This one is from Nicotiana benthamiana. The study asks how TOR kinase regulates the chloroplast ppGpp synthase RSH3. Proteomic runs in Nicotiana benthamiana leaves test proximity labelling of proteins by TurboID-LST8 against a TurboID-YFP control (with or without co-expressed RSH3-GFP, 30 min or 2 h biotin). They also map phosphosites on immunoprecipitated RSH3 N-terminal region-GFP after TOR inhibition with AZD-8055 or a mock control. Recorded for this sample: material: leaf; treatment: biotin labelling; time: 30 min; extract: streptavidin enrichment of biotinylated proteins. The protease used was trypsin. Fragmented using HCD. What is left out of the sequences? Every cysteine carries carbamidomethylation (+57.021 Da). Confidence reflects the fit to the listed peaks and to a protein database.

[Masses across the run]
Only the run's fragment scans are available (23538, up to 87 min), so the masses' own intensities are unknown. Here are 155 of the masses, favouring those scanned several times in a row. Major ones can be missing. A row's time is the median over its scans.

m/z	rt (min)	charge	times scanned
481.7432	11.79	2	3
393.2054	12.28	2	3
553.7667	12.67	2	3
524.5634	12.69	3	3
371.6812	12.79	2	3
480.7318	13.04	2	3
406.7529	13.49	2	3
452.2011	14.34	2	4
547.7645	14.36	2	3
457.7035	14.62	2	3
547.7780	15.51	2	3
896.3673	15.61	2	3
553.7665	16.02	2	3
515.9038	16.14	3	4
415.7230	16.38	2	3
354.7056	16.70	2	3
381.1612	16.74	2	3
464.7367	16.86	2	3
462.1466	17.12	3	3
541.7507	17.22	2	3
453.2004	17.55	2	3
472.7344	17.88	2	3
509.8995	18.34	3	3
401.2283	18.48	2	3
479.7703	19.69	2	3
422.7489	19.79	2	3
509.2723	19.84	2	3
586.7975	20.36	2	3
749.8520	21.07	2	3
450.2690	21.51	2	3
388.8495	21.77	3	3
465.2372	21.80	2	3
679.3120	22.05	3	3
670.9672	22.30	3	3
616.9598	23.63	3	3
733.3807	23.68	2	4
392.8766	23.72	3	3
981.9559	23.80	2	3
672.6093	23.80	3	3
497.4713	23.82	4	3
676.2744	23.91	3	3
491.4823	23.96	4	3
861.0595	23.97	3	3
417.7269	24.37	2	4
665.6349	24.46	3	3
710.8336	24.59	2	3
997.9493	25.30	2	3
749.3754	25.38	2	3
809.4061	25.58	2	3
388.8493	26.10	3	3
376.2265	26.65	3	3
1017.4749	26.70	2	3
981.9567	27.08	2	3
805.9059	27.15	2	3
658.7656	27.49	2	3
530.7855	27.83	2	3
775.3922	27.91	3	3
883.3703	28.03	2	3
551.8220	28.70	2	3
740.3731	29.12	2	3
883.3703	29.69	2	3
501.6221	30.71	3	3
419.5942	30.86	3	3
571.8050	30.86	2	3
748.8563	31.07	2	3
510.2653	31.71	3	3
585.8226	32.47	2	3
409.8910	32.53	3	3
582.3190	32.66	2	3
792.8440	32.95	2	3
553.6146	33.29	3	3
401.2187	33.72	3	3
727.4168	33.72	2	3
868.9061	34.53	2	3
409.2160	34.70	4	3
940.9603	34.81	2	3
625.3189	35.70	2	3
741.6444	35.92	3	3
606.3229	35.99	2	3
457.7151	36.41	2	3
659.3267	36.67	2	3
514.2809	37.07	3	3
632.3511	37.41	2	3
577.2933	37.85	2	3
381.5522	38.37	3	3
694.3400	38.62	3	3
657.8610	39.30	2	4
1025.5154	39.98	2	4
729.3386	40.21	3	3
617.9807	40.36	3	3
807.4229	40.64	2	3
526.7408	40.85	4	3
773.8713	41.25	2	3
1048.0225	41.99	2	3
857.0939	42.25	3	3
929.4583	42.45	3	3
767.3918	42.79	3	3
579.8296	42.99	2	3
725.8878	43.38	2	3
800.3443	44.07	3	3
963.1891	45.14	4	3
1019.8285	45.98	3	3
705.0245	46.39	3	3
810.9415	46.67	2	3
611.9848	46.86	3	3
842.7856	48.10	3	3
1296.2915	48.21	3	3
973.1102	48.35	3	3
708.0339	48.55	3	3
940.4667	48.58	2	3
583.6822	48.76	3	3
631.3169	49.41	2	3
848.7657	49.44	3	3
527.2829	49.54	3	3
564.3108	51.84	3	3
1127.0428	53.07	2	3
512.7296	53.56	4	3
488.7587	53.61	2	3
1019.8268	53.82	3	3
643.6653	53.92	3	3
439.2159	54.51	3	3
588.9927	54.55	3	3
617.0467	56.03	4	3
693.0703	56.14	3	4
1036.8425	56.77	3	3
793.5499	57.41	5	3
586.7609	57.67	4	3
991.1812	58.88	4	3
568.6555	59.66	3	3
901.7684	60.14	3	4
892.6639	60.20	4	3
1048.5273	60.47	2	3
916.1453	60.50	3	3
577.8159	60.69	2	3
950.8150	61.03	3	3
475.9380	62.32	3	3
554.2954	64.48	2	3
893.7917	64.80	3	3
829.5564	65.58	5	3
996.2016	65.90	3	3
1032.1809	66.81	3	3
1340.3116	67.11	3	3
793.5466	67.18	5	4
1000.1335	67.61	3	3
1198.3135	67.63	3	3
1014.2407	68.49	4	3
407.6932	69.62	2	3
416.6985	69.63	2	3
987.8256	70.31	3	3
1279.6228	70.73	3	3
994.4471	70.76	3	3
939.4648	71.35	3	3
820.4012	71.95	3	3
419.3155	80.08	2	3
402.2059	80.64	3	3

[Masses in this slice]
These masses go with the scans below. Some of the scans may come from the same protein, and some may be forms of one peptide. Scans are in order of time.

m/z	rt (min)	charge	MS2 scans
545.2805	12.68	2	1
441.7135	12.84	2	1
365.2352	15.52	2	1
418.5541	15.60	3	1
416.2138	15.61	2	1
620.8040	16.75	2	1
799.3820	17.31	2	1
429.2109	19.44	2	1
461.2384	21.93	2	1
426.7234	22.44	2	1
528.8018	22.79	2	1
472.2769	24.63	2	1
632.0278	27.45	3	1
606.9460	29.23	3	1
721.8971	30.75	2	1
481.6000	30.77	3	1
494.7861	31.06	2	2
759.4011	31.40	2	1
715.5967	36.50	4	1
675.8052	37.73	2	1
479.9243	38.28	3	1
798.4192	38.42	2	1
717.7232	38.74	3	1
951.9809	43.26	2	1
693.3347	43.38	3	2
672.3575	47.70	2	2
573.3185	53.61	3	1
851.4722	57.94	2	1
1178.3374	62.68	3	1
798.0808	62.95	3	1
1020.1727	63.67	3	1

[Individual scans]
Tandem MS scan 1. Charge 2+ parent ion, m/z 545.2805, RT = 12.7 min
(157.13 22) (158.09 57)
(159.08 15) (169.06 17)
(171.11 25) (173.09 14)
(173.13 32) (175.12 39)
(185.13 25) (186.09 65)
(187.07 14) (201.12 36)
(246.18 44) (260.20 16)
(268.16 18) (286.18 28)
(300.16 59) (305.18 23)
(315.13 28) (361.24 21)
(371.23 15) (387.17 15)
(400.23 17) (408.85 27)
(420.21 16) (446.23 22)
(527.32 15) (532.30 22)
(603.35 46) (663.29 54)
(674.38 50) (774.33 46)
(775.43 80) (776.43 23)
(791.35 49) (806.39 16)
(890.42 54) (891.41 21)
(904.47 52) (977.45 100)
Peak labels:
| m/z | ion |
|---|---|
| 246.18 | y2 |
| 532.30 | y5 |
| 603.35 | y6 |
| 674.38 | y7 |
| 775.43 | y8 |
| 904.47 | y9 |
| 186.09 | b2 |
| 315.13 | b3 |
| 169.06 | b2-NH3 |
| 158.09 | a2 |
Ranking:
1) NAETAASAQVK: 0.99

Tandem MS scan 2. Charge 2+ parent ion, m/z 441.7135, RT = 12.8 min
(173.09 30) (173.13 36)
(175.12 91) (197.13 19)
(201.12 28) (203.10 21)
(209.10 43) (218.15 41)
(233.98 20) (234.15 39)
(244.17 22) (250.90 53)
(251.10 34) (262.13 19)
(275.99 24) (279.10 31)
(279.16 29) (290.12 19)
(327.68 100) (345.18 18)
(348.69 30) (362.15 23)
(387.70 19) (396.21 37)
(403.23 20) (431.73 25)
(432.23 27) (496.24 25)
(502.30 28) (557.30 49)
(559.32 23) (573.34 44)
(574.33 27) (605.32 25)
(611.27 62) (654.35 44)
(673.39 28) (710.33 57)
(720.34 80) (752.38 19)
Peak labels:
| m/z | ion |
|---|---|
| 218.15 | y2 |
| 496.24 | y4 |
| 611.27 | y5 |
| 710.33 | y6 |
| 173.09 | b2 |
| 201.12 | y2-NH3 |
| 244.17 | a3 |
Ranking:
1) ATVDYDAK: 0.95

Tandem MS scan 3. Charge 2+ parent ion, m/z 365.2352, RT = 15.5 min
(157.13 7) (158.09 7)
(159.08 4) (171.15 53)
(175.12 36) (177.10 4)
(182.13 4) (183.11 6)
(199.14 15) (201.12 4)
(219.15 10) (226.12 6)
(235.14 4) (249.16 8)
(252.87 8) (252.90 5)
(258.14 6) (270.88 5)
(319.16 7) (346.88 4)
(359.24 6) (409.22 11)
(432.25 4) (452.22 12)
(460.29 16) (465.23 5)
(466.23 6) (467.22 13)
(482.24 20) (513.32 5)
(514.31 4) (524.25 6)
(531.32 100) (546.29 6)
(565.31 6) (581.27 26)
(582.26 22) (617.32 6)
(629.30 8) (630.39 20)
Peak labels:
| m/z | ion |
|---|---|
| 175.12 | y1 |
| 359.24 | y3 |
| 460.29 | y4 |
| 531.32 | y5 |
| 630.39 | y6 |
| 199.14 | b2 |
| 158.09 | y1-NH3 |
| 513.32 | y5-H2O |
| 171.15 | a2 |
Ranking:
1) VVATALR: 0.99

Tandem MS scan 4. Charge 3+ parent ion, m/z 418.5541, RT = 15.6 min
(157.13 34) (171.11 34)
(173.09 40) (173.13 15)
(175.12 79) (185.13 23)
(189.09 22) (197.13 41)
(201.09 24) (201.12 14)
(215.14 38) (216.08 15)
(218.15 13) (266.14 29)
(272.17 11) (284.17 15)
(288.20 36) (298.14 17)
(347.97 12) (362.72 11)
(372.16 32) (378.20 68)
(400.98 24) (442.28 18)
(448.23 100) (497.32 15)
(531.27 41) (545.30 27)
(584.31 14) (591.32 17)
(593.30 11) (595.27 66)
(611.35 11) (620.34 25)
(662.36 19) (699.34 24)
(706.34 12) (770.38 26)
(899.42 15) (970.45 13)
Peak labels:
| m/z | ion |
|---|---|
| 284.17 | y2 |
| 584.31 | y6 |
| 699.34 | y7 |
| 770.38 | y8 |
| 899.42 | y9 |
| 970.45 | y10 |
| 185.13 | b2 |
| 157.13 | a2 |
Ranking:
1) LAVAEAN(+0.98)GSGVHK: 0.90

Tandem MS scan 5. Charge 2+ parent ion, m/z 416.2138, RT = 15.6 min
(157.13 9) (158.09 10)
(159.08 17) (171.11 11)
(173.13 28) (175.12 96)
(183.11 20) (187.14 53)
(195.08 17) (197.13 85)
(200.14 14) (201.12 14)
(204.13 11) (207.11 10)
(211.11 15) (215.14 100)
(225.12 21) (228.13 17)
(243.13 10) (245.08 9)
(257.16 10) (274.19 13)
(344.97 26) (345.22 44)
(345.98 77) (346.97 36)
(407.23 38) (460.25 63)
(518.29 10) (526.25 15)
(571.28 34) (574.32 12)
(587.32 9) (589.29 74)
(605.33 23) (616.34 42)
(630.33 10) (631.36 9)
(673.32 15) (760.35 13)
Peak labels:
| m/z | ion |
|---|---|
| 175.12 | y1 |
| 274.19 | y2 |
| 345.22 | y3 |
| 460.25 | y4 |
| 589.29 | y5 |
| 243.13 | b2 |
| 158.09 | y1-NH3 |
| 257.16 | y2-NH3 |
| 571.28 | y5-H2O |
| 225.12 | b2-H2O |
| 215.14 | a2 |
| 171.11 | int(AV) |
| 245.08 | int(ED) |
Ranking:
1) ELEDAVR: 0.99

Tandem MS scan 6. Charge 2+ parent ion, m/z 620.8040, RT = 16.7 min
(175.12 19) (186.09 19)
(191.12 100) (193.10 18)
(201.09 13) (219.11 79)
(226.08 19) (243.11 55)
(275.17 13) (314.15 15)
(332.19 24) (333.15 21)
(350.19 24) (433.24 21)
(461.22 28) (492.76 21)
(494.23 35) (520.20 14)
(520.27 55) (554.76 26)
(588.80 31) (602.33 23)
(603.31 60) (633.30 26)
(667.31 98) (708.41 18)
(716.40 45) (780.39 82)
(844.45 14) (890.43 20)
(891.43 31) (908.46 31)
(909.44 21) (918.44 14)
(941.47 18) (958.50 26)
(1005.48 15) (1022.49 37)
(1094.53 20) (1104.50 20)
Peak labels:
| m/z | ion |
|---|---|
| 275.17 | y2 |
| 332.19 | y3 |
| 433.24 | y4 |
| 520.27 | y5 |
| 667.31 | y6 |
| 780.39 | y7 |
| 908.46 | y8 |
| 1022.49 | y9 |
| 219.11 | b2 |
| 333.15 | b3 |
| 461.22 | b4 |
| 603.31 | y6-CH4SO |
| 716.40 | y7-CH4SO |
| 844.45 | y8-CH4SO |
| 890.43 | y8-H2O |
| 891.43 | y8-NH3 |
| 958.50 | y9-CH4SO |
| 1005.48 | y9-NH3 |
| 191.12 | a2 |
| 588.80 | precursor-CH4SO²⁺ |
| 186.09 | int(AN) |
| 243.11 | int(NQ) |
| 314.15 | int(ANQ) |
Ranking:
1) FANQIM(+15.99)STGQK: 0.99

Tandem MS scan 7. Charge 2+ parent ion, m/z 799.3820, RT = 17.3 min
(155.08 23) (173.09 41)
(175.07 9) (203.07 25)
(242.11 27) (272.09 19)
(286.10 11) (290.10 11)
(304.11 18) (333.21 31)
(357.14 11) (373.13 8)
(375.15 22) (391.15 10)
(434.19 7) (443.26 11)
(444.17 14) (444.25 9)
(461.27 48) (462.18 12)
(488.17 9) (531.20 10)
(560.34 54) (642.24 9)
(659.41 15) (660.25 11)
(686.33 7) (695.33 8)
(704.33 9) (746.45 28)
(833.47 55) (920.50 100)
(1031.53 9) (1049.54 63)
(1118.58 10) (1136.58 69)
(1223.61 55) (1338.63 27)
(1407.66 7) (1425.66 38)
Peak labels:
| m/z | ion |
|---|---|
| 333.21 | y3 |
| 461.27 | y4 |
| 560.34 | y5 |
| 659.41 | y6 |
| 833.47 | y8 |
| 920.50 | y9 |
| 1049.54 | y10 |
| 1136.58 | y11 |
| 1223.61 | y12 |
| 1338.63 | y13 |
| 1425.66 | y14 |
| 173.09 | b2 |
| 375.15 | b4 |
| 462.18 | b5 |
| 443.26 | y4-H2O |
| 444.25 | y4-NH3 |
| 1031.53 | y10-H2O |
| 1118.58 | y11-H2O |
| 1407.66 | y14-H2O |
| 704.33 | y14-H2O²⁺ |
| 155.08 | b2-H2O |
| 242.11 | b3-H2O |
| 357.14 | b4-H2O |
| 444.17 | b5-H2O |
| 531.20 | b6-H2O |
| 660.25 | b7-H2O |
| 434.19 | a5 |
| 175.07 | int(SS) |
| 203.07 | int(SD) |
| 272.09 | int(SDS-H2O) |
| 286.10 | int(TSD-H2O) |
| 290.10 | int(SDS) |
| 304.11 | int(TSD) |
| 391.15 | int(TSDS) |
Ranking:
1) ATSDSSESSSVVQSVK: 0.99

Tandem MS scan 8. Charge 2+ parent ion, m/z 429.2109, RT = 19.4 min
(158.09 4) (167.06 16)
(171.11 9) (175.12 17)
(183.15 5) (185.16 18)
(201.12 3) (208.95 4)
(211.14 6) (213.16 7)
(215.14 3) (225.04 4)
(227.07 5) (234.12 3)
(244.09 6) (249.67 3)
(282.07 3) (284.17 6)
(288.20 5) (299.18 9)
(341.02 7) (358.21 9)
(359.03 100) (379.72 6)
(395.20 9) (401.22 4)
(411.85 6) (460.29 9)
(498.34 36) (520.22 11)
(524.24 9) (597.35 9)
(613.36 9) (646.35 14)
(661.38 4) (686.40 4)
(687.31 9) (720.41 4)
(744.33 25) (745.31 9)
Peak labels:
| m/z | ion |
|---|---|
| 175.12 | y1 |
| 395.20 | y3 |
| 524.24 | y4 |
| 687.31 | y5 |
| 744.33 | y6 |
| 171.11 | b2 |
| 158.09 | y1-NH3 |
Ranking:
1) LGYEGYR: 0.99

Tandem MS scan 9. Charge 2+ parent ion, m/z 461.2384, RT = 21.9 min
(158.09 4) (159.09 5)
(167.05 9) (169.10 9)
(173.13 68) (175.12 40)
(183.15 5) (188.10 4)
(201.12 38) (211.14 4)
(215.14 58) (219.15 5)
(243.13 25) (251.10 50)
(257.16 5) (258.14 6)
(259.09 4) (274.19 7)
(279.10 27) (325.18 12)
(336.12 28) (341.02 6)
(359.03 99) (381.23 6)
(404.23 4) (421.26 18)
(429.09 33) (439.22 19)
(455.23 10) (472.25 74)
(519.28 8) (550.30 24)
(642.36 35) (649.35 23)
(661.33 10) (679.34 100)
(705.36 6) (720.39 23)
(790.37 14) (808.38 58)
Peak labels:
| m/z | ion |
|---|---|
| 175.12 | y1 |
| 274.19 | y2 |
| 421.26 | y3 |
| 550.30 | y4 |
| 679.34 | y5 |
| 808.38 | y6 |
| 243.13 | b2 |
| 158.09 | y1-NH3 |
| 257.16 | y2-NH3 |
| 404.23 | y3-NH3 |
| 661.33 | y5-H2O |
| 790.37 | y6-H2O |
| 215.14 | a2 |
Ranking:
1) LEEEFVR: 0.99

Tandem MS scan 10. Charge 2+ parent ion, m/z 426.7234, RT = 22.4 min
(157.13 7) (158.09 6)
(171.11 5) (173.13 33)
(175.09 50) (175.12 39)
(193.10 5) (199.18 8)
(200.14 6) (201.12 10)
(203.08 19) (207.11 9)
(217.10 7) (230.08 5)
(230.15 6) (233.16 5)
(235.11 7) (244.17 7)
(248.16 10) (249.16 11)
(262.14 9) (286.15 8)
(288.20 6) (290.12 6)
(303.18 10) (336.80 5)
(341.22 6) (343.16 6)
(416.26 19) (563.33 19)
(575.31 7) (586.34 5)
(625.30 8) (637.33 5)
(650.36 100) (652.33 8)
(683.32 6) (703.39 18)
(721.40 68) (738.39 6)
Peak labels:
| m/z | ion |
|---|---|
| 175.12 | y1 |
| 303.18 | y2 |
| 416.26 | y3 |
| 563.33 | y4 |
| 650.36 | y5 |
| 721.40 | y6 |
| 203.08 | b2 |
| 290.12 | b3 |
| 158.09 | y1-NH3 |
| 286.15 | y2-NH3 |
| 703.39 | y6-H2O |
| 175.09 | a2 |
| 207.11 | int(SF-CO) |
| 217.10 | int(SF-H2O) |
| 235.11 | int(SF) |
Ranking:
1) MASFIQR: 0.99

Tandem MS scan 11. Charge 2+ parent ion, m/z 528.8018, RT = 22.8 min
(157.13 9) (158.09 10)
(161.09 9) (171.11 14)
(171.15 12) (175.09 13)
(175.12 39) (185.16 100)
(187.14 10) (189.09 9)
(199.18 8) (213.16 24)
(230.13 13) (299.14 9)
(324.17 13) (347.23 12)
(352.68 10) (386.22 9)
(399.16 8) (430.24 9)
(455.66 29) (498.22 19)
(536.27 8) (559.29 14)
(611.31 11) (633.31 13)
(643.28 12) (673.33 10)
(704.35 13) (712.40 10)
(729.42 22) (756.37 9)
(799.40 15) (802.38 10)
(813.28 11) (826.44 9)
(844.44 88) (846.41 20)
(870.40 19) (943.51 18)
Peak labels:
| m/z | ion |
|---|---|
| 347.23 | y3 |
| 729.42 | y7 |
| 844.44 | y8 |
| 943.51 | y9 |
| 213.16 | b2 |
| 611.31 | b6 |
| 712.40 | y7-NH3 |
| 826.44 | y8-H2O |
| 185.16 | a2 |
| 399.16 | int(N(+0.98)GPE) |
Ranking:
1) IVN(+0.98)GPEVLSK: 0.99

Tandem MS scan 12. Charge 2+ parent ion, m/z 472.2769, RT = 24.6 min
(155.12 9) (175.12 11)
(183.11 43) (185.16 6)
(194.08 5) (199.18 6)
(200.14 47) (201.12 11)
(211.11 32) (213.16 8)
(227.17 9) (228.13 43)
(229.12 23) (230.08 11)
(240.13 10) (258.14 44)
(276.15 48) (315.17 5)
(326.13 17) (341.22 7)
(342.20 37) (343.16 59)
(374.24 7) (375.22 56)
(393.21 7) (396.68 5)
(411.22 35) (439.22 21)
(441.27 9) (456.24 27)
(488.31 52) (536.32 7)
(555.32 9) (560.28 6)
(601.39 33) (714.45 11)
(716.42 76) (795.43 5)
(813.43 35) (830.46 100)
Peak labels:
| m/z | ion |
|---|---|
| 276.15 | y2 |
| 375.22 | y3 |
| 488.31 | y4 |
| 601.39 | y5 |
| 716.42 | y6 |
| 830.46 | y7 |
| 228.13 | b2 |
| 343.16 | b3 |
| 456.24 | b4 |
| 258.14 | y2-H2O |
| 813.43 | y7-NH3 |
| 211.11 | b2-NH3 |
| 326.13 | b3-NH3 |
| 439.22 | b4-NH3 |
| 200.14 | a2 |
| 315.17 | a3 |
| 185.16 | int(LV-CO) |
| 199.18 | int(LL-CO) |
| 201.12 | int(DL-CO) |
| 213.16 | int(LV) |
| 227.17 | int(LL) |
| 229.12 | int(DL) |
| 230.08 | int(ND) |
| 342.20 | int(DLL) |
| 441.27 | int(DLLV) |
Ranking:
1) LNDLLVEK: 0.99

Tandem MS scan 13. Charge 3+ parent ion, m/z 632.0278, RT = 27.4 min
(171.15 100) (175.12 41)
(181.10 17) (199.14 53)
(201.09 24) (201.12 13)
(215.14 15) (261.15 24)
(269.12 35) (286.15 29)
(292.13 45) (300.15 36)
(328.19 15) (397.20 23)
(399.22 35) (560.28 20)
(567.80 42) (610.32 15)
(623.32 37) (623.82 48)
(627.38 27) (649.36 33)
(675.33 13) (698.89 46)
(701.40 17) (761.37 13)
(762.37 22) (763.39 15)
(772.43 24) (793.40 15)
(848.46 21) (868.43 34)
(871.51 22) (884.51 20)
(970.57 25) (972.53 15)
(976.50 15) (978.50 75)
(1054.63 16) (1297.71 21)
Peak labels:
| m/z | ion |
|---|---|
| 261.15 | y2 |
| 627.38 | y6 |
| 884.51 | y8 |
| 1054.63 | y10 |
| 1297.71 | y13 |
| 649.36 | y13²⁺ |
| 698.89 | y14²⁺ |
| 848.46 | y17²⁺ |
| 199.14 | b2 |
| 328.19 | b3 |
| 399.22 | b4 |
| 171.15 | a2 |
| 300.15 | int(VEA) |
Ranking:
1) VVEAVVGADGIEKPAVVNK: 0.99

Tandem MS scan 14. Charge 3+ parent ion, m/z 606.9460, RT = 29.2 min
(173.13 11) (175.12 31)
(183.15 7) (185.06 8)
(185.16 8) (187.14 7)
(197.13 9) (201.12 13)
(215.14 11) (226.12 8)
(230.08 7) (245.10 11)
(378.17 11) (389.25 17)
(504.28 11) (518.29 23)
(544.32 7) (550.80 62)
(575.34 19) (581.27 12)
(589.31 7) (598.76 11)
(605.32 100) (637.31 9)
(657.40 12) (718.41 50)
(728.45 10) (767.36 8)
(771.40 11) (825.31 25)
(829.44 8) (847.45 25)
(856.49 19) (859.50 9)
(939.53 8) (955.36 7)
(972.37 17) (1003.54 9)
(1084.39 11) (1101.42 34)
Peak labels:
| m/z | ion |
|---|---|
| 175.12 | y1 |
| 389.25 | y3 |
| 518.29 | y4 |
| 605.32 | y5 |
| 718.41 | y6 |
| 847.45 | y7 |
| 230.08 | b2 |
| 825.31 | b7 |
| 972.37 | b8 |
| 1101.42 | b9 |
| 829.44 | y7-H2O |
| 955.36 | b8-NH3 |
| 1084.39 | b9-NH3 |
| 173.13 | int(IS-CO) |
| 187.14 | int(TL-CO) |
| 197.13 | int(TL-H2O) |
| 201.12 | int(IS) |
| 215.14 | int(TL) |
Ranking:
1) DNSQHNEFEISETLR: 0.99

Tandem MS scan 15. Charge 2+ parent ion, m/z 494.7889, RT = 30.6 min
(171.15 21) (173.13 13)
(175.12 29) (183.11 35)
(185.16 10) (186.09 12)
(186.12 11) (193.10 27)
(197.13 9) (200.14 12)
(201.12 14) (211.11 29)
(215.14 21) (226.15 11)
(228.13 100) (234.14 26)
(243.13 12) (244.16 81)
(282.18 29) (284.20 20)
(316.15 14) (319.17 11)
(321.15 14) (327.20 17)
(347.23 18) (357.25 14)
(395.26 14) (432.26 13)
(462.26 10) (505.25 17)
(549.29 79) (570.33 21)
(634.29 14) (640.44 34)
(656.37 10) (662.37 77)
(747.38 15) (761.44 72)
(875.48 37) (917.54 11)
Peak labels:
| m/z | ion |
|---|---|
| 234.14 | y2 |
| 347.23 | y3 |
| 462.26 | y4 |
| 549.29 | y5 |
| 662.37 | y6 |
| 761.44 | y7 |
| 875.48 | y8 |
| 228.13 | b2 |
| 327.20 | b3 |
| 211.11 | b2-NH3 |
| 200.14 | a2 |
| 173.13 | int(LS-CO) |
| 183.11 | int(LS-H2O) |
| 201.12 | int(LS) |
| 316.15 | int(LSD) |
Ranking:
1) LNVLSDLSK: 0.99

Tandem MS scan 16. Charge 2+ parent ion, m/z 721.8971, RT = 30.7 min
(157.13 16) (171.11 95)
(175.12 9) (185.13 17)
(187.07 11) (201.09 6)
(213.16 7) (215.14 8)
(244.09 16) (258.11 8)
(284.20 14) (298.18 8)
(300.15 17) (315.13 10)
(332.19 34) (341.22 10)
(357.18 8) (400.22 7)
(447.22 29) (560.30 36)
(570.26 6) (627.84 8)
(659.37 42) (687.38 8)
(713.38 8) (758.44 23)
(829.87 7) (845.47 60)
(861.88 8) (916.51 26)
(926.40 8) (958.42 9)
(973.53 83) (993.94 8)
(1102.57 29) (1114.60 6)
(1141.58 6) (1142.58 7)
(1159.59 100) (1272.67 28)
Peak labels:
| m/z | ion |
|---|---|
| 332.19 | y3 |
| 447.22 | y4 |
| 560.30 | y5 |
| 659.37 | y6 |
| 758.44 | y7 |
| 845.47 | y8 |
| 916.51 | y9 |
| 973.53 | y10 |
| 1102.57 | y11 |
| 1159.59 | y12 |
| 1272.67 | y13 |
| 171.11 | b2 |
| 284.20 | b3 |
| 341.22 | b4 |
| 1141.58 | y12-H2O |
| 1142.58 | y12-NH3 |
| 627.84 | y13-H2O²⁺ |
| 713.38 | precursor-NH3²⁺ |
| 187.07 | int(GE) |
| 213.16 | int(VL) |
| 244.09 | int(GEG) |
| 258.11 | int(EGA) |
| 300.15 | int(LGE) |
| 315.13 | int(GEGA) |
| 357.18 | int(LGEG) |
Ranking:
1) AVLGEGASVVLDGQK: 0.99

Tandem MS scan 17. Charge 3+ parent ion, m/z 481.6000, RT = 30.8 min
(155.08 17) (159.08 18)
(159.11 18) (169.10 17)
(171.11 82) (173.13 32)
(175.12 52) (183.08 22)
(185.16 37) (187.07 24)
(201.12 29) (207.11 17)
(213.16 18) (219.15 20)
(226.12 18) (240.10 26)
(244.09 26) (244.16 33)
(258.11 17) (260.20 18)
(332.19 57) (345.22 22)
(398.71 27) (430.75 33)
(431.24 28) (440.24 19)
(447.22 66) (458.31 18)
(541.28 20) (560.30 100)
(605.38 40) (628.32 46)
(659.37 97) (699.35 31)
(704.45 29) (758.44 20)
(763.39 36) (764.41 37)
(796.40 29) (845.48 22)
The same neutral mass as scan 16, at another charge and at about the same time. Shared peaks include scan 16's b2, y3, y4, y5, y6, y7 and y8.
Peak labels:
| m/z | ion |
|---|---|
| 332.19 | y3 |
| 447.22 | y4 |
| 560.30 | y5 |
| 659.37 | y6 |
| 758.44 | y7 |
| 845.48 | y8 |
| 171.11 | b2 |
| 240.10 | int(EGA-H2O) |
| 244.09 | int(GEG) |
| 258.11 | int(EGA) |
Ranking:
1) AVLGEGASVVLDGQK: 0.99

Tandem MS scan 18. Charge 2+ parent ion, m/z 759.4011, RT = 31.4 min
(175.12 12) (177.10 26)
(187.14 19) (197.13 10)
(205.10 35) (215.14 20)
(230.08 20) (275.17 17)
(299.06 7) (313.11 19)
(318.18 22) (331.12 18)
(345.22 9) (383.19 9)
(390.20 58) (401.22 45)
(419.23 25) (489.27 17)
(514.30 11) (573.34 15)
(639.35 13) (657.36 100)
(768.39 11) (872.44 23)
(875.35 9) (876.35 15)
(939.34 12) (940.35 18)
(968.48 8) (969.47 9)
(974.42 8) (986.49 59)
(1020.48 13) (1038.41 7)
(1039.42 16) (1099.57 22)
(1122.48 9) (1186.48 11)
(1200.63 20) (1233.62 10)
Peak labels:
| m/z | ion |
|---|---|
| 275.17 | y3 |
| 390.20 | y4 |
| 489.27 | y5 |
| 657.36 | y7 |
| 872.44 | y9 |
| 986.49 | y10 |
| 1099.57 | y11 |
| 1200.63 | y12 |
| 205.10 | b2 |
| 318.18 | b3 |
| 419.23 | b4 |
| 768.39 | y8-NH3 |
| 968.48 | y10-H2O |
| 401.22 | b4-H2O |
| 514.30 | b5-H2O |
| 177.10 | a2 |
| 187.14 | int(LT-CO) |
| 197.13 | int(LT-H2O) |
| 215.14 | int(LT) |
| 383.19 | int(PAVN(+0.98)) |
Ranking:
1) GFLTINSQPAVN(+0.98)GAK: 0.99

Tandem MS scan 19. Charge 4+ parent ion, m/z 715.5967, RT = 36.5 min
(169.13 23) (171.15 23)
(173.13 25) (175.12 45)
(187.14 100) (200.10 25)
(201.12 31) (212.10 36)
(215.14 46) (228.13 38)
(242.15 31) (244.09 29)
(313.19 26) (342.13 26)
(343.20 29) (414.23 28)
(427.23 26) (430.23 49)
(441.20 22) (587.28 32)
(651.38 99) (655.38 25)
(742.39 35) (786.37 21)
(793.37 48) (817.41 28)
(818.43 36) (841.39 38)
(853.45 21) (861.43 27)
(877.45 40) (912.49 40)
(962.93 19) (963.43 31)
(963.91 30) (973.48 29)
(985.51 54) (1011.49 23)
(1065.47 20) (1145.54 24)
Peak labels:
| m/z | ion |
|---|---|
| 430.23 | y4 |
| 817.41 | y7 |
| 985.51 | y9 |
| 1145.54 | y10 |
| 793.37 | y14²⁺ |
| 215.14 | b2 |
| 343.20 | b3 |
| 414.23 | b4 |
| 655.38 | b6 |
| 818.43 | b7 |
| 742.39 | y6-H2O |
| 841.39 | y15-H2O²⁺ |
| 962.93 | y17-H2O²⁺ |
| 187.14 | a2 |
| 200.10 | int(QA) |
| 212.10 | int(NP) |
| 228.13 | int(VQ) |
| 242.15 | int(LQ) |
| 244.09 | int(QD) |
| 313.19 | int(LQA) |
| 342.13 | int(PDE) |
| 441.20 | int(PDEV) |
| 963.43 | y17-H2O²⁺ iso1 |
Ranking:
1) TLQALQYVQDNPDEVCPAGW(+15.99)KPGEK: 0.35
2) none of these: 0.65

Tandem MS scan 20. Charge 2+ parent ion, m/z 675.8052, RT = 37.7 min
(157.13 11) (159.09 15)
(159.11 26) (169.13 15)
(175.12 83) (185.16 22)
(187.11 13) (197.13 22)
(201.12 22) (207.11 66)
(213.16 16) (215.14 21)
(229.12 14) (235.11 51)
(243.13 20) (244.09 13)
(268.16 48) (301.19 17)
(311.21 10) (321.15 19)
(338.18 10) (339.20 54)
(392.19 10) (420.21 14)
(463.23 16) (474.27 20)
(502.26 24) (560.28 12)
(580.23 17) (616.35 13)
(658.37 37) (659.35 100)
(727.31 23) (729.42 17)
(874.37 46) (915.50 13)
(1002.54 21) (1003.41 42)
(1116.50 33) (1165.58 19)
Peak labels:
| m/z | ion |
|---|---|
| 420.21 | y4 |
| 580.23 | y5 |
| 727.31 | y6 |
| 874.37 | y7 |
| 1003.41 | y8 |
| 1116.50 | y9 |
| 235.11 | b2 |
| 207.11 | a2 |
Ranking:
1) AYLEFFCSGEK: 0.99

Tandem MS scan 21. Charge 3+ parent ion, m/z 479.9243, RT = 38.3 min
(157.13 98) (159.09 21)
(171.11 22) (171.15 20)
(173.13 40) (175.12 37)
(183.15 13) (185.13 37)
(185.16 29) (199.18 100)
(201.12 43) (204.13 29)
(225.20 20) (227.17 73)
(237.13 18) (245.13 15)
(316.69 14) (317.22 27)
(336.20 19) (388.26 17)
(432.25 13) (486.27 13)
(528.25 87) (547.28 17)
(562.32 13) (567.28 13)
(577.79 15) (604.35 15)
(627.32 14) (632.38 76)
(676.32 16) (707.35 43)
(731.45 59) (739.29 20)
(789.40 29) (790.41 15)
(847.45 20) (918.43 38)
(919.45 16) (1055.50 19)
Peak labels:
| m/z | ion |
|---|---|
| 204.13 | y2 |
| 317.22 | y3 |
| 432.25 | y4 |
| 547.28 | y5 |
| 676.32 | y6 |
| 789.40 | y7 |
| 918.43 | y8 |
| 1055.50 | y9 |
| 528.25 | y9²⁺ |
| 577.79 | y10²⁺ |
| 627.32 | y11²⁺ |
| 185.13 | b2 |
| 157.13 | a2 |
| 336.20 | int(VVH) |
Ranking:
1) ALVVHELEDDLGK: 0.99

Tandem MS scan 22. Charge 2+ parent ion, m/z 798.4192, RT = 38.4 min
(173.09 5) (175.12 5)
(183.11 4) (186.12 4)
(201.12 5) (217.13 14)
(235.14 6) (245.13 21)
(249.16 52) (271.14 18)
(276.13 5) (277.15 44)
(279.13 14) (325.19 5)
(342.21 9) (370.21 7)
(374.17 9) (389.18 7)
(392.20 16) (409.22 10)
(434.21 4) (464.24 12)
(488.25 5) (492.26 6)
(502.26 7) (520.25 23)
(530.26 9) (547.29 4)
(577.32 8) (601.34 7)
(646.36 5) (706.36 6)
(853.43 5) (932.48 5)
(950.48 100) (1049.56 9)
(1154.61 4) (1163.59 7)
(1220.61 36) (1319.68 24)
Peak labels:
| m/z | ion |
|---|---|
| 464.24 | y4 |
| 577.32 | y5 |
| 706.36 | y6 |
| 853.43 | y7 |
| 950.48 | y8 |
| 1049.56 | y9 |
| 1163.59 | y10 |
| 1220.61 | y11 |
| 1319.68 | y12 |
| 277.15 | b2 |
| 547.29 | b5 |
| 646.36 | b6 |
| 932.48 | y8-H2O |
| 530.26 | b5-NH3 |
| 249.16 | a2 |
| 217.13 | int(PF-CO) |
| 245.13 | int(PF) |
| 271.14 | int(VGN) |
| 370.21 | int(VGNV) |
| 374.17 | int(PFE) |
| 434.21 | int(YVGN) |
Ranking:
1) IYVGNVPFEITSEK: 0.99

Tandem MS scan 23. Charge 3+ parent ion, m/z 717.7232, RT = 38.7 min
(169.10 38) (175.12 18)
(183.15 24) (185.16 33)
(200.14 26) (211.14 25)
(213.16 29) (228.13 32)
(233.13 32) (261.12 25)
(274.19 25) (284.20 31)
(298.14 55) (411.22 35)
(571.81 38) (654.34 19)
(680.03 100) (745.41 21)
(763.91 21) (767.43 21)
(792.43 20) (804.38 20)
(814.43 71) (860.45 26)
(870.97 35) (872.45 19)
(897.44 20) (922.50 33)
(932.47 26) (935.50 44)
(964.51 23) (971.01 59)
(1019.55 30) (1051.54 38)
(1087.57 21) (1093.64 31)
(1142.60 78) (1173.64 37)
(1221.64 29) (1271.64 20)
Peak labels:
| m/z | ion |
|---|---|
| 804.38 | y7 |
| 932.47 | y8 |
| 1142.60 | y10 |
| 571.81 | y10²⁺ |
| 1271.64 | y11 |
| 763.91 | y14²⁺ |
| 814.43 | y15²⁺ |
| 870.97 | y16²⁺ |
| 935.50 | y17²⁺ |
| 971.01 | y18²⁺ |
| 1019.55 | y19²⁺ |
| 680.03 | y19³⁺ |
| 211.14 | b2 |
| 411.22 | b4 |
| 767.43 | b8 |
| 183.15 | a2 |
| 169.10 | int(PA) |
| 298.14 | int(PAE) |
Ranking:
1) IPAEITAALEPIKDNEEAVK: 0.99

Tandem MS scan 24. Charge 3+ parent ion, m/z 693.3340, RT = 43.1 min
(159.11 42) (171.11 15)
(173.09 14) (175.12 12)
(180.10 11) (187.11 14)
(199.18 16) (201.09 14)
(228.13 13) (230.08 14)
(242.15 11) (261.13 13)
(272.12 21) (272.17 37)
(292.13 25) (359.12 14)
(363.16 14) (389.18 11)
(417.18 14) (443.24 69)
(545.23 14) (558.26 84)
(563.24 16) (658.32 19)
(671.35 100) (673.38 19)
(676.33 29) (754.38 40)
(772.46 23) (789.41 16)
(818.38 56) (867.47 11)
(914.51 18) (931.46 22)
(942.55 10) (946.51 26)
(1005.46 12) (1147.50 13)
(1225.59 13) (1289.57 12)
Peak labels:
| m/z | ion |
|---|---|
| 175.12 | y1 |
| 272.17 | y2 |
| 443.24 | y4 |
| 558.26 | y5 |
| 671.35 | y6 |
| 818.38 | y7 |
| 931.46 | y8 |
| 1289.57 | y11 |
| 201.09 | b2 |
| 272.12 | b3 |
| 563.24 | b5 |
| 676.33 | b6 |
| 789.41 | b7 |
| 754.38 | y7-CH4SO |
| 867.47 | y8-CH4SO |
| 1225.59 | y11-CH4SO |
| 417.18 | b4-H2O |
| 545.23 | b5-H2O |
| 658.32 | b6-H2O |
| 173.09 | a2 |
| 228.13 | int(IN) |
| 230.08 | int(ND) |
| 242.15 | int(QI) |
| 261.13 | int(LM(+15.99)) |
| 292.13 | int(YQ) |
| 359.12 | int(NDE) |
| 363.16 | int(AYQ) |
Ranking:
1) EAAYQIINDELM(+15.99)LDGNPR: 0.99

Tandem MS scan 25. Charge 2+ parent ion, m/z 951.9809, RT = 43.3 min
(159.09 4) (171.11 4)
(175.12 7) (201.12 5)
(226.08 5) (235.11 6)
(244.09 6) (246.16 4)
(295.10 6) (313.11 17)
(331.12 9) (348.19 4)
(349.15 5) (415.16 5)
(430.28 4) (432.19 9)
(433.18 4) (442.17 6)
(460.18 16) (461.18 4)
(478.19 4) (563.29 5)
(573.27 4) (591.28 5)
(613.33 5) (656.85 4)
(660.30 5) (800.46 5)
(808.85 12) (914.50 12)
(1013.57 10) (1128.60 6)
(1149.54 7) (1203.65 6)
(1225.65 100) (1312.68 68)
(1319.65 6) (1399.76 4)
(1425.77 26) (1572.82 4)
Peak labels:
| m/z | ion |
|---|---|
| 175.12 | y1 |
| 246.16 | y2 |
| 430.28 | y4 |
| 800.46 | y7 |
| 914.50 | y8 |
| 1013.57 | y9 |
| 1128.60 | y10 |
| 1225.65 | y11 |
| 613.33 | y11²⁺ |
| 1312.68 | y12 |
| 656.85 | y12²⁺ |
| 1425.77 | y13 |
| 1572.82 | y14 |
| 244.09 | b2 |
| 331.12 | b3 |
| 478.19 | b4 |
| 591.28 | b5 |
| 226.08 | b2-H2O |
| 313.11 | b3-H2O |
| 460.18 | b4-H2O |
| 573.27 | b5-H2O |
| 660.30 | b6-H2O |
| 563.29 | a5 |
| 201.12 | int(LS) |
| 235.11 | int(SF) |
| 348.19 | int(SFL) |
| 349.15 | int(NSF) |
Ranking:
1) ENSFLSPDVNLQELAAR: 0.99

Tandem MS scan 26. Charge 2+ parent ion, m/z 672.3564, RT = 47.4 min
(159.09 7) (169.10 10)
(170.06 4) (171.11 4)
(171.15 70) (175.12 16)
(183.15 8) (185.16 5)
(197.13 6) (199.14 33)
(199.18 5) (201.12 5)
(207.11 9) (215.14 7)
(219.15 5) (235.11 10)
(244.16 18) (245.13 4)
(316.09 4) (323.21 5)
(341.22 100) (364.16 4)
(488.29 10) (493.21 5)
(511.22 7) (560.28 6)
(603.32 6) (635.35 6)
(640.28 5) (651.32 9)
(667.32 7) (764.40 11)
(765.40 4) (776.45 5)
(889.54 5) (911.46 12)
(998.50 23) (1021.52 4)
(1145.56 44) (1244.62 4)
Peak labels:
| m/z | ion |
|---|---|
| 244.16 | y2 |
| 341.22 | y3 |
| 488.29 | y4 |
| 635.35 | y5 |
| 764.40 | y6 |
| 911.46 | y7 |
| 998.50 | y8 |
| 1145.56 | y9 |
| 1244.62 | y10 |
| 199.14 | b2 |
| 323.21 | y3-H2O |
| 171.15 | a2 |
| 207.11 | int(FS-CO) |
| 235.11 | int(FS) |
| 245.13 | int(FP) |
| 511.22 | int(FSFE) |
Ranking:
1) VVFSFEFFPPK: 0.99

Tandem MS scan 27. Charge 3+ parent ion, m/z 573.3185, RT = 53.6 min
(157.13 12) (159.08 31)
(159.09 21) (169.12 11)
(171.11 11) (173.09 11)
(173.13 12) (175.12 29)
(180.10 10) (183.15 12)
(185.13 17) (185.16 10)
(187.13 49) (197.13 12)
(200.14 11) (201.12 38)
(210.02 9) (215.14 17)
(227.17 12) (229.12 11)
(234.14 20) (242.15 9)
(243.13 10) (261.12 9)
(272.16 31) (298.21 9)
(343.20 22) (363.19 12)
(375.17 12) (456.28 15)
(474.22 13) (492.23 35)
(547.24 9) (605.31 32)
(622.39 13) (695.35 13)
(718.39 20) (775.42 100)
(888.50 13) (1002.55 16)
Peak labels:
| m/z | ion |
|---|---|
| 234.14 | y2 |
| 363.19 | y3 |
| 492.23 | y4 |
| 605.31 | y5 |
| 718.39 | y6 |
| 775.42 | y7 |
| 888.50 | y8 |
| 1002.55 | y9 |
| 159.08 | b2 |
| 272.16 | b3 |
| 343.20 | b4 |
| 456.28 | b5 |
| 173.09 | y3-H2O²⁺ |
| 474.22 | y4-H2O |
| 157.13 | int(AL-CO) |
| 171.11 | int(LG) |
| 185.13 | int(AL) |
| 215.14 | int(IE-CO) |
| 227.17 | int(IL) |
| 243.13 | int(IE) |
| 261.12 | int(LM(+15.99)) |
| 298.21 | int(LAI) |
| 375.17 | int(LM(+15.99)N) |
Ranking:
1) SALAILM(+15.99)NLGLIEESK: 0.98

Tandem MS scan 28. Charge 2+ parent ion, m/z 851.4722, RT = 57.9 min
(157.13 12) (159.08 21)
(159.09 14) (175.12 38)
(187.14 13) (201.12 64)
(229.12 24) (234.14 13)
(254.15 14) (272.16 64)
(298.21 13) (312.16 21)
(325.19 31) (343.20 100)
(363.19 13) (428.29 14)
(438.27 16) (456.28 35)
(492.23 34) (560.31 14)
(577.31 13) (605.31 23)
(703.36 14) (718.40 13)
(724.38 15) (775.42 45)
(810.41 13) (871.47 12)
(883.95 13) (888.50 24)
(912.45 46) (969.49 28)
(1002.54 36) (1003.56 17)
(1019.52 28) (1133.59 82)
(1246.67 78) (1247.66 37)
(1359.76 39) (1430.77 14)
Against scan 27, this peptide measures about 16.00 Da lighter. Recurring here: scan 27's y2, y3, y4, y5, y6, y7, y8 and y9.
Peak labels:
| m/z | ion |
|---|---|
| 234.14 | y2 |
| 363.19 | y3 |
| 492.23 | y4 |
| 605.31 | y5 |
| 718.40 | y6 |
| 775.42 | y7 |
| 888.50 | y8 |
| 1002.54 | y9 |
| 1133.59 | y10 |
| 1246.67 | y11 |
| 1359.76 | y12 |
| 1430.77 | y13 |
| 159.08 | b2 |
| 272.16 | b3 |
| 343.20 | b4 |
| 456.28 | b5 |
| 871.47 | y8-NH3 |
| 254.15 | b3-H2O |
| 325.19 | b4-H2O |
| 438.27 | b5-H2O |
| 428.29 | a5 |
| 298.21 | int(LAI) |
Ranking:
1) SALAILMNLGLIEESK: 0.90

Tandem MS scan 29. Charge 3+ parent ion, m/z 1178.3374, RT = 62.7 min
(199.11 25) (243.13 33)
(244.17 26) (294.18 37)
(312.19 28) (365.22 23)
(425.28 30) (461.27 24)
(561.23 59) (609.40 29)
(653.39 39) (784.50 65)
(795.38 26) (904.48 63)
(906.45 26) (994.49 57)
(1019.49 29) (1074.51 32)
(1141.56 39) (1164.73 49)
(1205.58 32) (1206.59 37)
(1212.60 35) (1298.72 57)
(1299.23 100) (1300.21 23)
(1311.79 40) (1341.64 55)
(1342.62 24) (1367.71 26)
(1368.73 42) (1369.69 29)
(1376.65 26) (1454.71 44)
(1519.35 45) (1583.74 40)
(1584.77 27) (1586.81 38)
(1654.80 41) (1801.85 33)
Peak labels:
| m/z | ion |
|---|---|
| 461.27 | y4 |
| 784.50 | y7 |
| 1164.73 | y11 |
| 1311.79 | y12 |
| 1298.72 | y23²⁺ |
| 609.40 | b6 |
| 365.22 | b4-H2O |
| 1299.23 | y23²⁺ iso1 |
Ranking:
1) IAPTILLDVPEDSLIMKEEIFGPLLPILTVNK picked at isotope +1: 0.60
2) none of these: 0.40

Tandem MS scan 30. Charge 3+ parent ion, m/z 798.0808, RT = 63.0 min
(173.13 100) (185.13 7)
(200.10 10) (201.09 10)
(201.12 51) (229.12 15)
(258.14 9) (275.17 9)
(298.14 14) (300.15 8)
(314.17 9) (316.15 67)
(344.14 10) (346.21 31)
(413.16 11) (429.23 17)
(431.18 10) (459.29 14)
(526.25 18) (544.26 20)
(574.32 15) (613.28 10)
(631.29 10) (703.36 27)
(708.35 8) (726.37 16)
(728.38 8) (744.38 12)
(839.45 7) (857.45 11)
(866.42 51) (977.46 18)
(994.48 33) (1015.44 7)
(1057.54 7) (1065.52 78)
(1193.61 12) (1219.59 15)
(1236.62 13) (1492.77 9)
Peak labels:
| m/z | ion |
|---|---|
| 275.17 | y2 |
| 346.21 | y3 |
| 459.29 | y4 |
| 574.32 | y5 |
| 703.36 | y6 |
| 866.42 | y7 |
| 994.48 | y8 |
| 1065.52 | y9 |
| 1236.62 | y10 |
| 201.12 | b2 |
| 316.15 | b3 |
| 429.23 | b4 |
| 544.26 | b5 |
| 631.29 | b6 |
| 744.38 | b7 |
| 857.45 | b8 |
| 1057.54 | b10 |
| 258.14 | y2-NH3 |
| 977.46 | y8-NH3 |
| 1219.59 | y10-NH3 |
| 298.14 | b3-H2O |
| 526.25 | b5-H2O |
| 613.28 | b6-H2O |
| 726.37 | b7-H2O |
| 839.45 | b8-H2O |
| 173.13 | a2 |
| 185.13 | int(IA) |
| 200.10 | int(AQ) |
| 201.09 | int(AE) |
| 229.12 | int(LD) |
| 300.15 | int(AEV) |
| 314.17 | int(IAE) |
| 344.14 | int(DLD) |
| 431.18 | int(DLDS) |
Ranking:
1) SLDLDSIIAEVK(+43.01)AQYEDIAQK: 0.90

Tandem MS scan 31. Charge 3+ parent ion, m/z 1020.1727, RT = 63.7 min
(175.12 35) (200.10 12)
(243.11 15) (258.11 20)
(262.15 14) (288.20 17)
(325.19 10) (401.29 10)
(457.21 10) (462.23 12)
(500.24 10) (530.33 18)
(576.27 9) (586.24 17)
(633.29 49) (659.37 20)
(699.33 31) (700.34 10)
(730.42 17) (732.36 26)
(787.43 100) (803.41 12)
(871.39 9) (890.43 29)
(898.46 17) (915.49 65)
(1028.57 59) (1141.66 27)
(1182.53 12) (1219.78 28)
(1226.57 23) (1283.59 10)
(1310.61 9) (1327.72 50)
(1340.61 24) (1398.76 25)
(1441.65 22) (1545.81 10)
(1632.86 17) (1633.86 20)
Peak labels:
| m/z | ion |
|---|---|
| 175.12 | y1 |
| 288.20 | y2 |
| 401.29 | y3 |
| 530.33 | y4 |
| 659.37 | y5 |
| 730.42 | y6 |
| 787.43 | y7 |
| 915.49 | y8 |
| 1028.57 | y9 |
| 1141.66 | y10 |
| 1327.72 | y12 |
| 1398.76 | y13 |
| 1632.86 | y15 |
| 200.10 | b2 |
| 457.21 | b4 |
| 586.24 | b5 |
| 699.33 | b6 |
| 1226.57 | b12 |
| 898.46 | y8-NH3 |
| 243.11 | int(GAN) |
| 258.11 | int(QE) |
| 500.24 | int(QEEI) |
| 1633.86 | y15 iso1 |
Ranking:
1) AQQEEIGDGANLTVSFAGELLQGAEELIR: 0.90

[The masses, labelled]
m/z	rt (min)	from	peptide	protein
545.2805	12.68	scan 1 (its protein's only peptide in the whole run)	NAETAASAQVK	Heterogeneous nuclear ribonucleoprotein R (A0A1U7YM09) (rests on one peptide)
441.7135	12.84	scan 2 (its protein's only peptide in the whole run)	ATVDYDAK	Annexin (A0A1S4CZP1) (rests on one peptide)
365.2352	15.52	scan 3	VVATALR	Dihydrolipoamide acetyltransferase component of pyruvate dehydrogenase complex (A0A1U7X4P1)
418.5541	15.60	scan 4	LAVAEAN(+0.98)GSGVHK	Glutamate decarboxylase (A0A1U7X1S0)
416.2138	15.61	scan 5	ELEDAVR	4CL1
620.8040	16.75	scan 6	FANQIM(+15.99)STGQK	Vesicle-fusing ATPase (A0A1U7VCD0)
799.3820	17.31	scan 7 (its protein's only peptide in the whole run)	ATSDSSESSSVVQSVK	Protein CURVATURE THYLAKOID 1C, chloroplastic (A0A1U7WGW0) (rests on one peptide)
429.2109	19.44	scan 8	LGYEGYR	a variant or close relative of Glutamate decarboxylase (A0A1U7X1S0)
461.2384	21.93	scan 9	LEEEFVR	Aldehyde dehydrogenase (A0A1U7XDH2)
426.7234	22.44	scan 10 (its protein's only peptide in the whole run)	MASFIQR	2-hydroxyisoflavanone dehydratase (A0A024AYA4) (rests on one peptide)
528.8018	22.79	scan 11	IVN(+0.98)GPEVLSK	Vesicle-fusing ATPase (A0A1U7VCD0)
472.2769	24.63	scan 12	LNDLLVEK	a variant or close relative of Glutamate decarboxylase (A0A1U7X1S0)
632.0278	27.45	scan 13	VVEAVVGADGIEKPAVVNK	Dihydrolipoamide acetyltransferase component of pyruvate dehydrogenase complex (A0A1U7X4P1)
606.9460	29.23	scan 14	DNSQHNEFEISETLR	Glutamate decarboxylase (A0A1U7X1S0)
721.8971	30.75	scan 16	AVLGEGASVVLDGQK	Epimerase family protein SDR39U1 isoform X1 (A0A1U7WEH5)
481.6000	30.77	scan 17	AVLGEGASVVLDGQK	Epimerase family protein SDR39U1 isoform X1 (A0A1U7WEH5)
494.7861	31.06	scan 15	LNVLSDLSK	Obg-like ATPase 1 (A0A1U7YRC2)
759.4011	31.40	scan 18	GFLTINSQPAVN(+0.98)GAK	Methylenetetrahydrofolate reductase (A0A1S4DQY5)
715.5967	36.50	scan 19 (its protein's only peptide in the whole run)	TLQALQYVQDNPDEVCPAGW(+15.99)KPGEK (only a guess)	thioredoxin-dependent peroxiredoxin (A0A1U7VIR8), if the peptide is right (rests on one peptide)
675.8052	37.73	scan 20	AYLEFFCSGEK	a variant or close relative of Methylenetetrahydrofolate reductase (A0A1S4DQY5)
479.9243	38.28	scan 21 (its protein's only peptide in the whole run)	ALVVHELEDDLGK	Superoxide dismutase [Cu-Zn], chloroplastic (A0A1U7WC48) (rests on one peptide)
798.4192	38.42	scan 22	IYVGNVPFEITSEK	UBP1-associated protein 2C-like (A0A1S4BTE1)
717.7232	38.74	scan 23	IPAEITAALEPIKDNEEAVK	Methylenetetrahydrofolate reductase (A0A1S4DQY5)
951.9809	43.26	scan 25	ENSFLSPDVNLQELAAR	Vesicle-fusing ATPase (A0A1U7VCD0)
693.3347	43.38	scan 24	EAAYQIINDELM(+15.99)LDGNPR	Glutamate decarboxylase (A0A1U7X1S0)
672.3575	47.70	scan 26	VVFSFEFFPPK	Methylenetetrahydrofolate reductase (A0A1S4DQY5)
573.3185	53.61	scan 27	SALAILM(+15.99)NLGLIEESK	Methylenetetrahydrofolate reductase (A0A1S4DQY5)
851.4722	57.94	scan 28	SALAILMNLGLIEESK	Methylenetetrahydrofolate reductase (A0A1S4DQY5)
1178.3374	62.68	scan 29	IAPTILLDVPEDSLIMKEEIFGPLLPILTVNK picked at isotope +1 (uncertain)	Aldehyde dehydrogenase (A0A1U7XDH2), if the peptide is right
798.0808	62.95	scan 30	SLDLDSIIAEVK(+43.01)AQYEDIAQK	KRT1 of Homo sapiens (or a close relative), a contaminant
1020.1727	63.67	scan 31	AQQEEIGDGANLTVSFAGELLQGAEELIR	CCT-theta (A0A1U7XZX0)

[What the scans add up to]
- Scans 3 and 13: 2 peptides of Dihydrolipoamide acetyltransferase component of pyruvate dehydrogenase complex (LOC104235087, A0A1U7X4P1, Nicotiana sylvestris). These scans cover residues 475-481 and 590-608 of its 644 residues.
- Scans 4, 8, 12, 14 and 24: 5 peptides of Glutamate decarboxylase (LOC104229813, A0A1U7X1S0, Nicotiana sylvestris) or of its close relatives.
- Scans 6, 11 and 25: 3 peptides of Vesicle-fusing ATPase (LOC104212421, A0A1U7VCD0, Nicotiana sylvestris). These scans cover residues 132-142, 280-289 and 412-428 of its 739 residues.
- Scans 18, 20, 23, 26, 27 and 28: 5 peptides of Methylenetetrahydrofolate reductase (LOC107832493, A0A1S4DQY5, Nicotiana tabacum) or of its close relatives.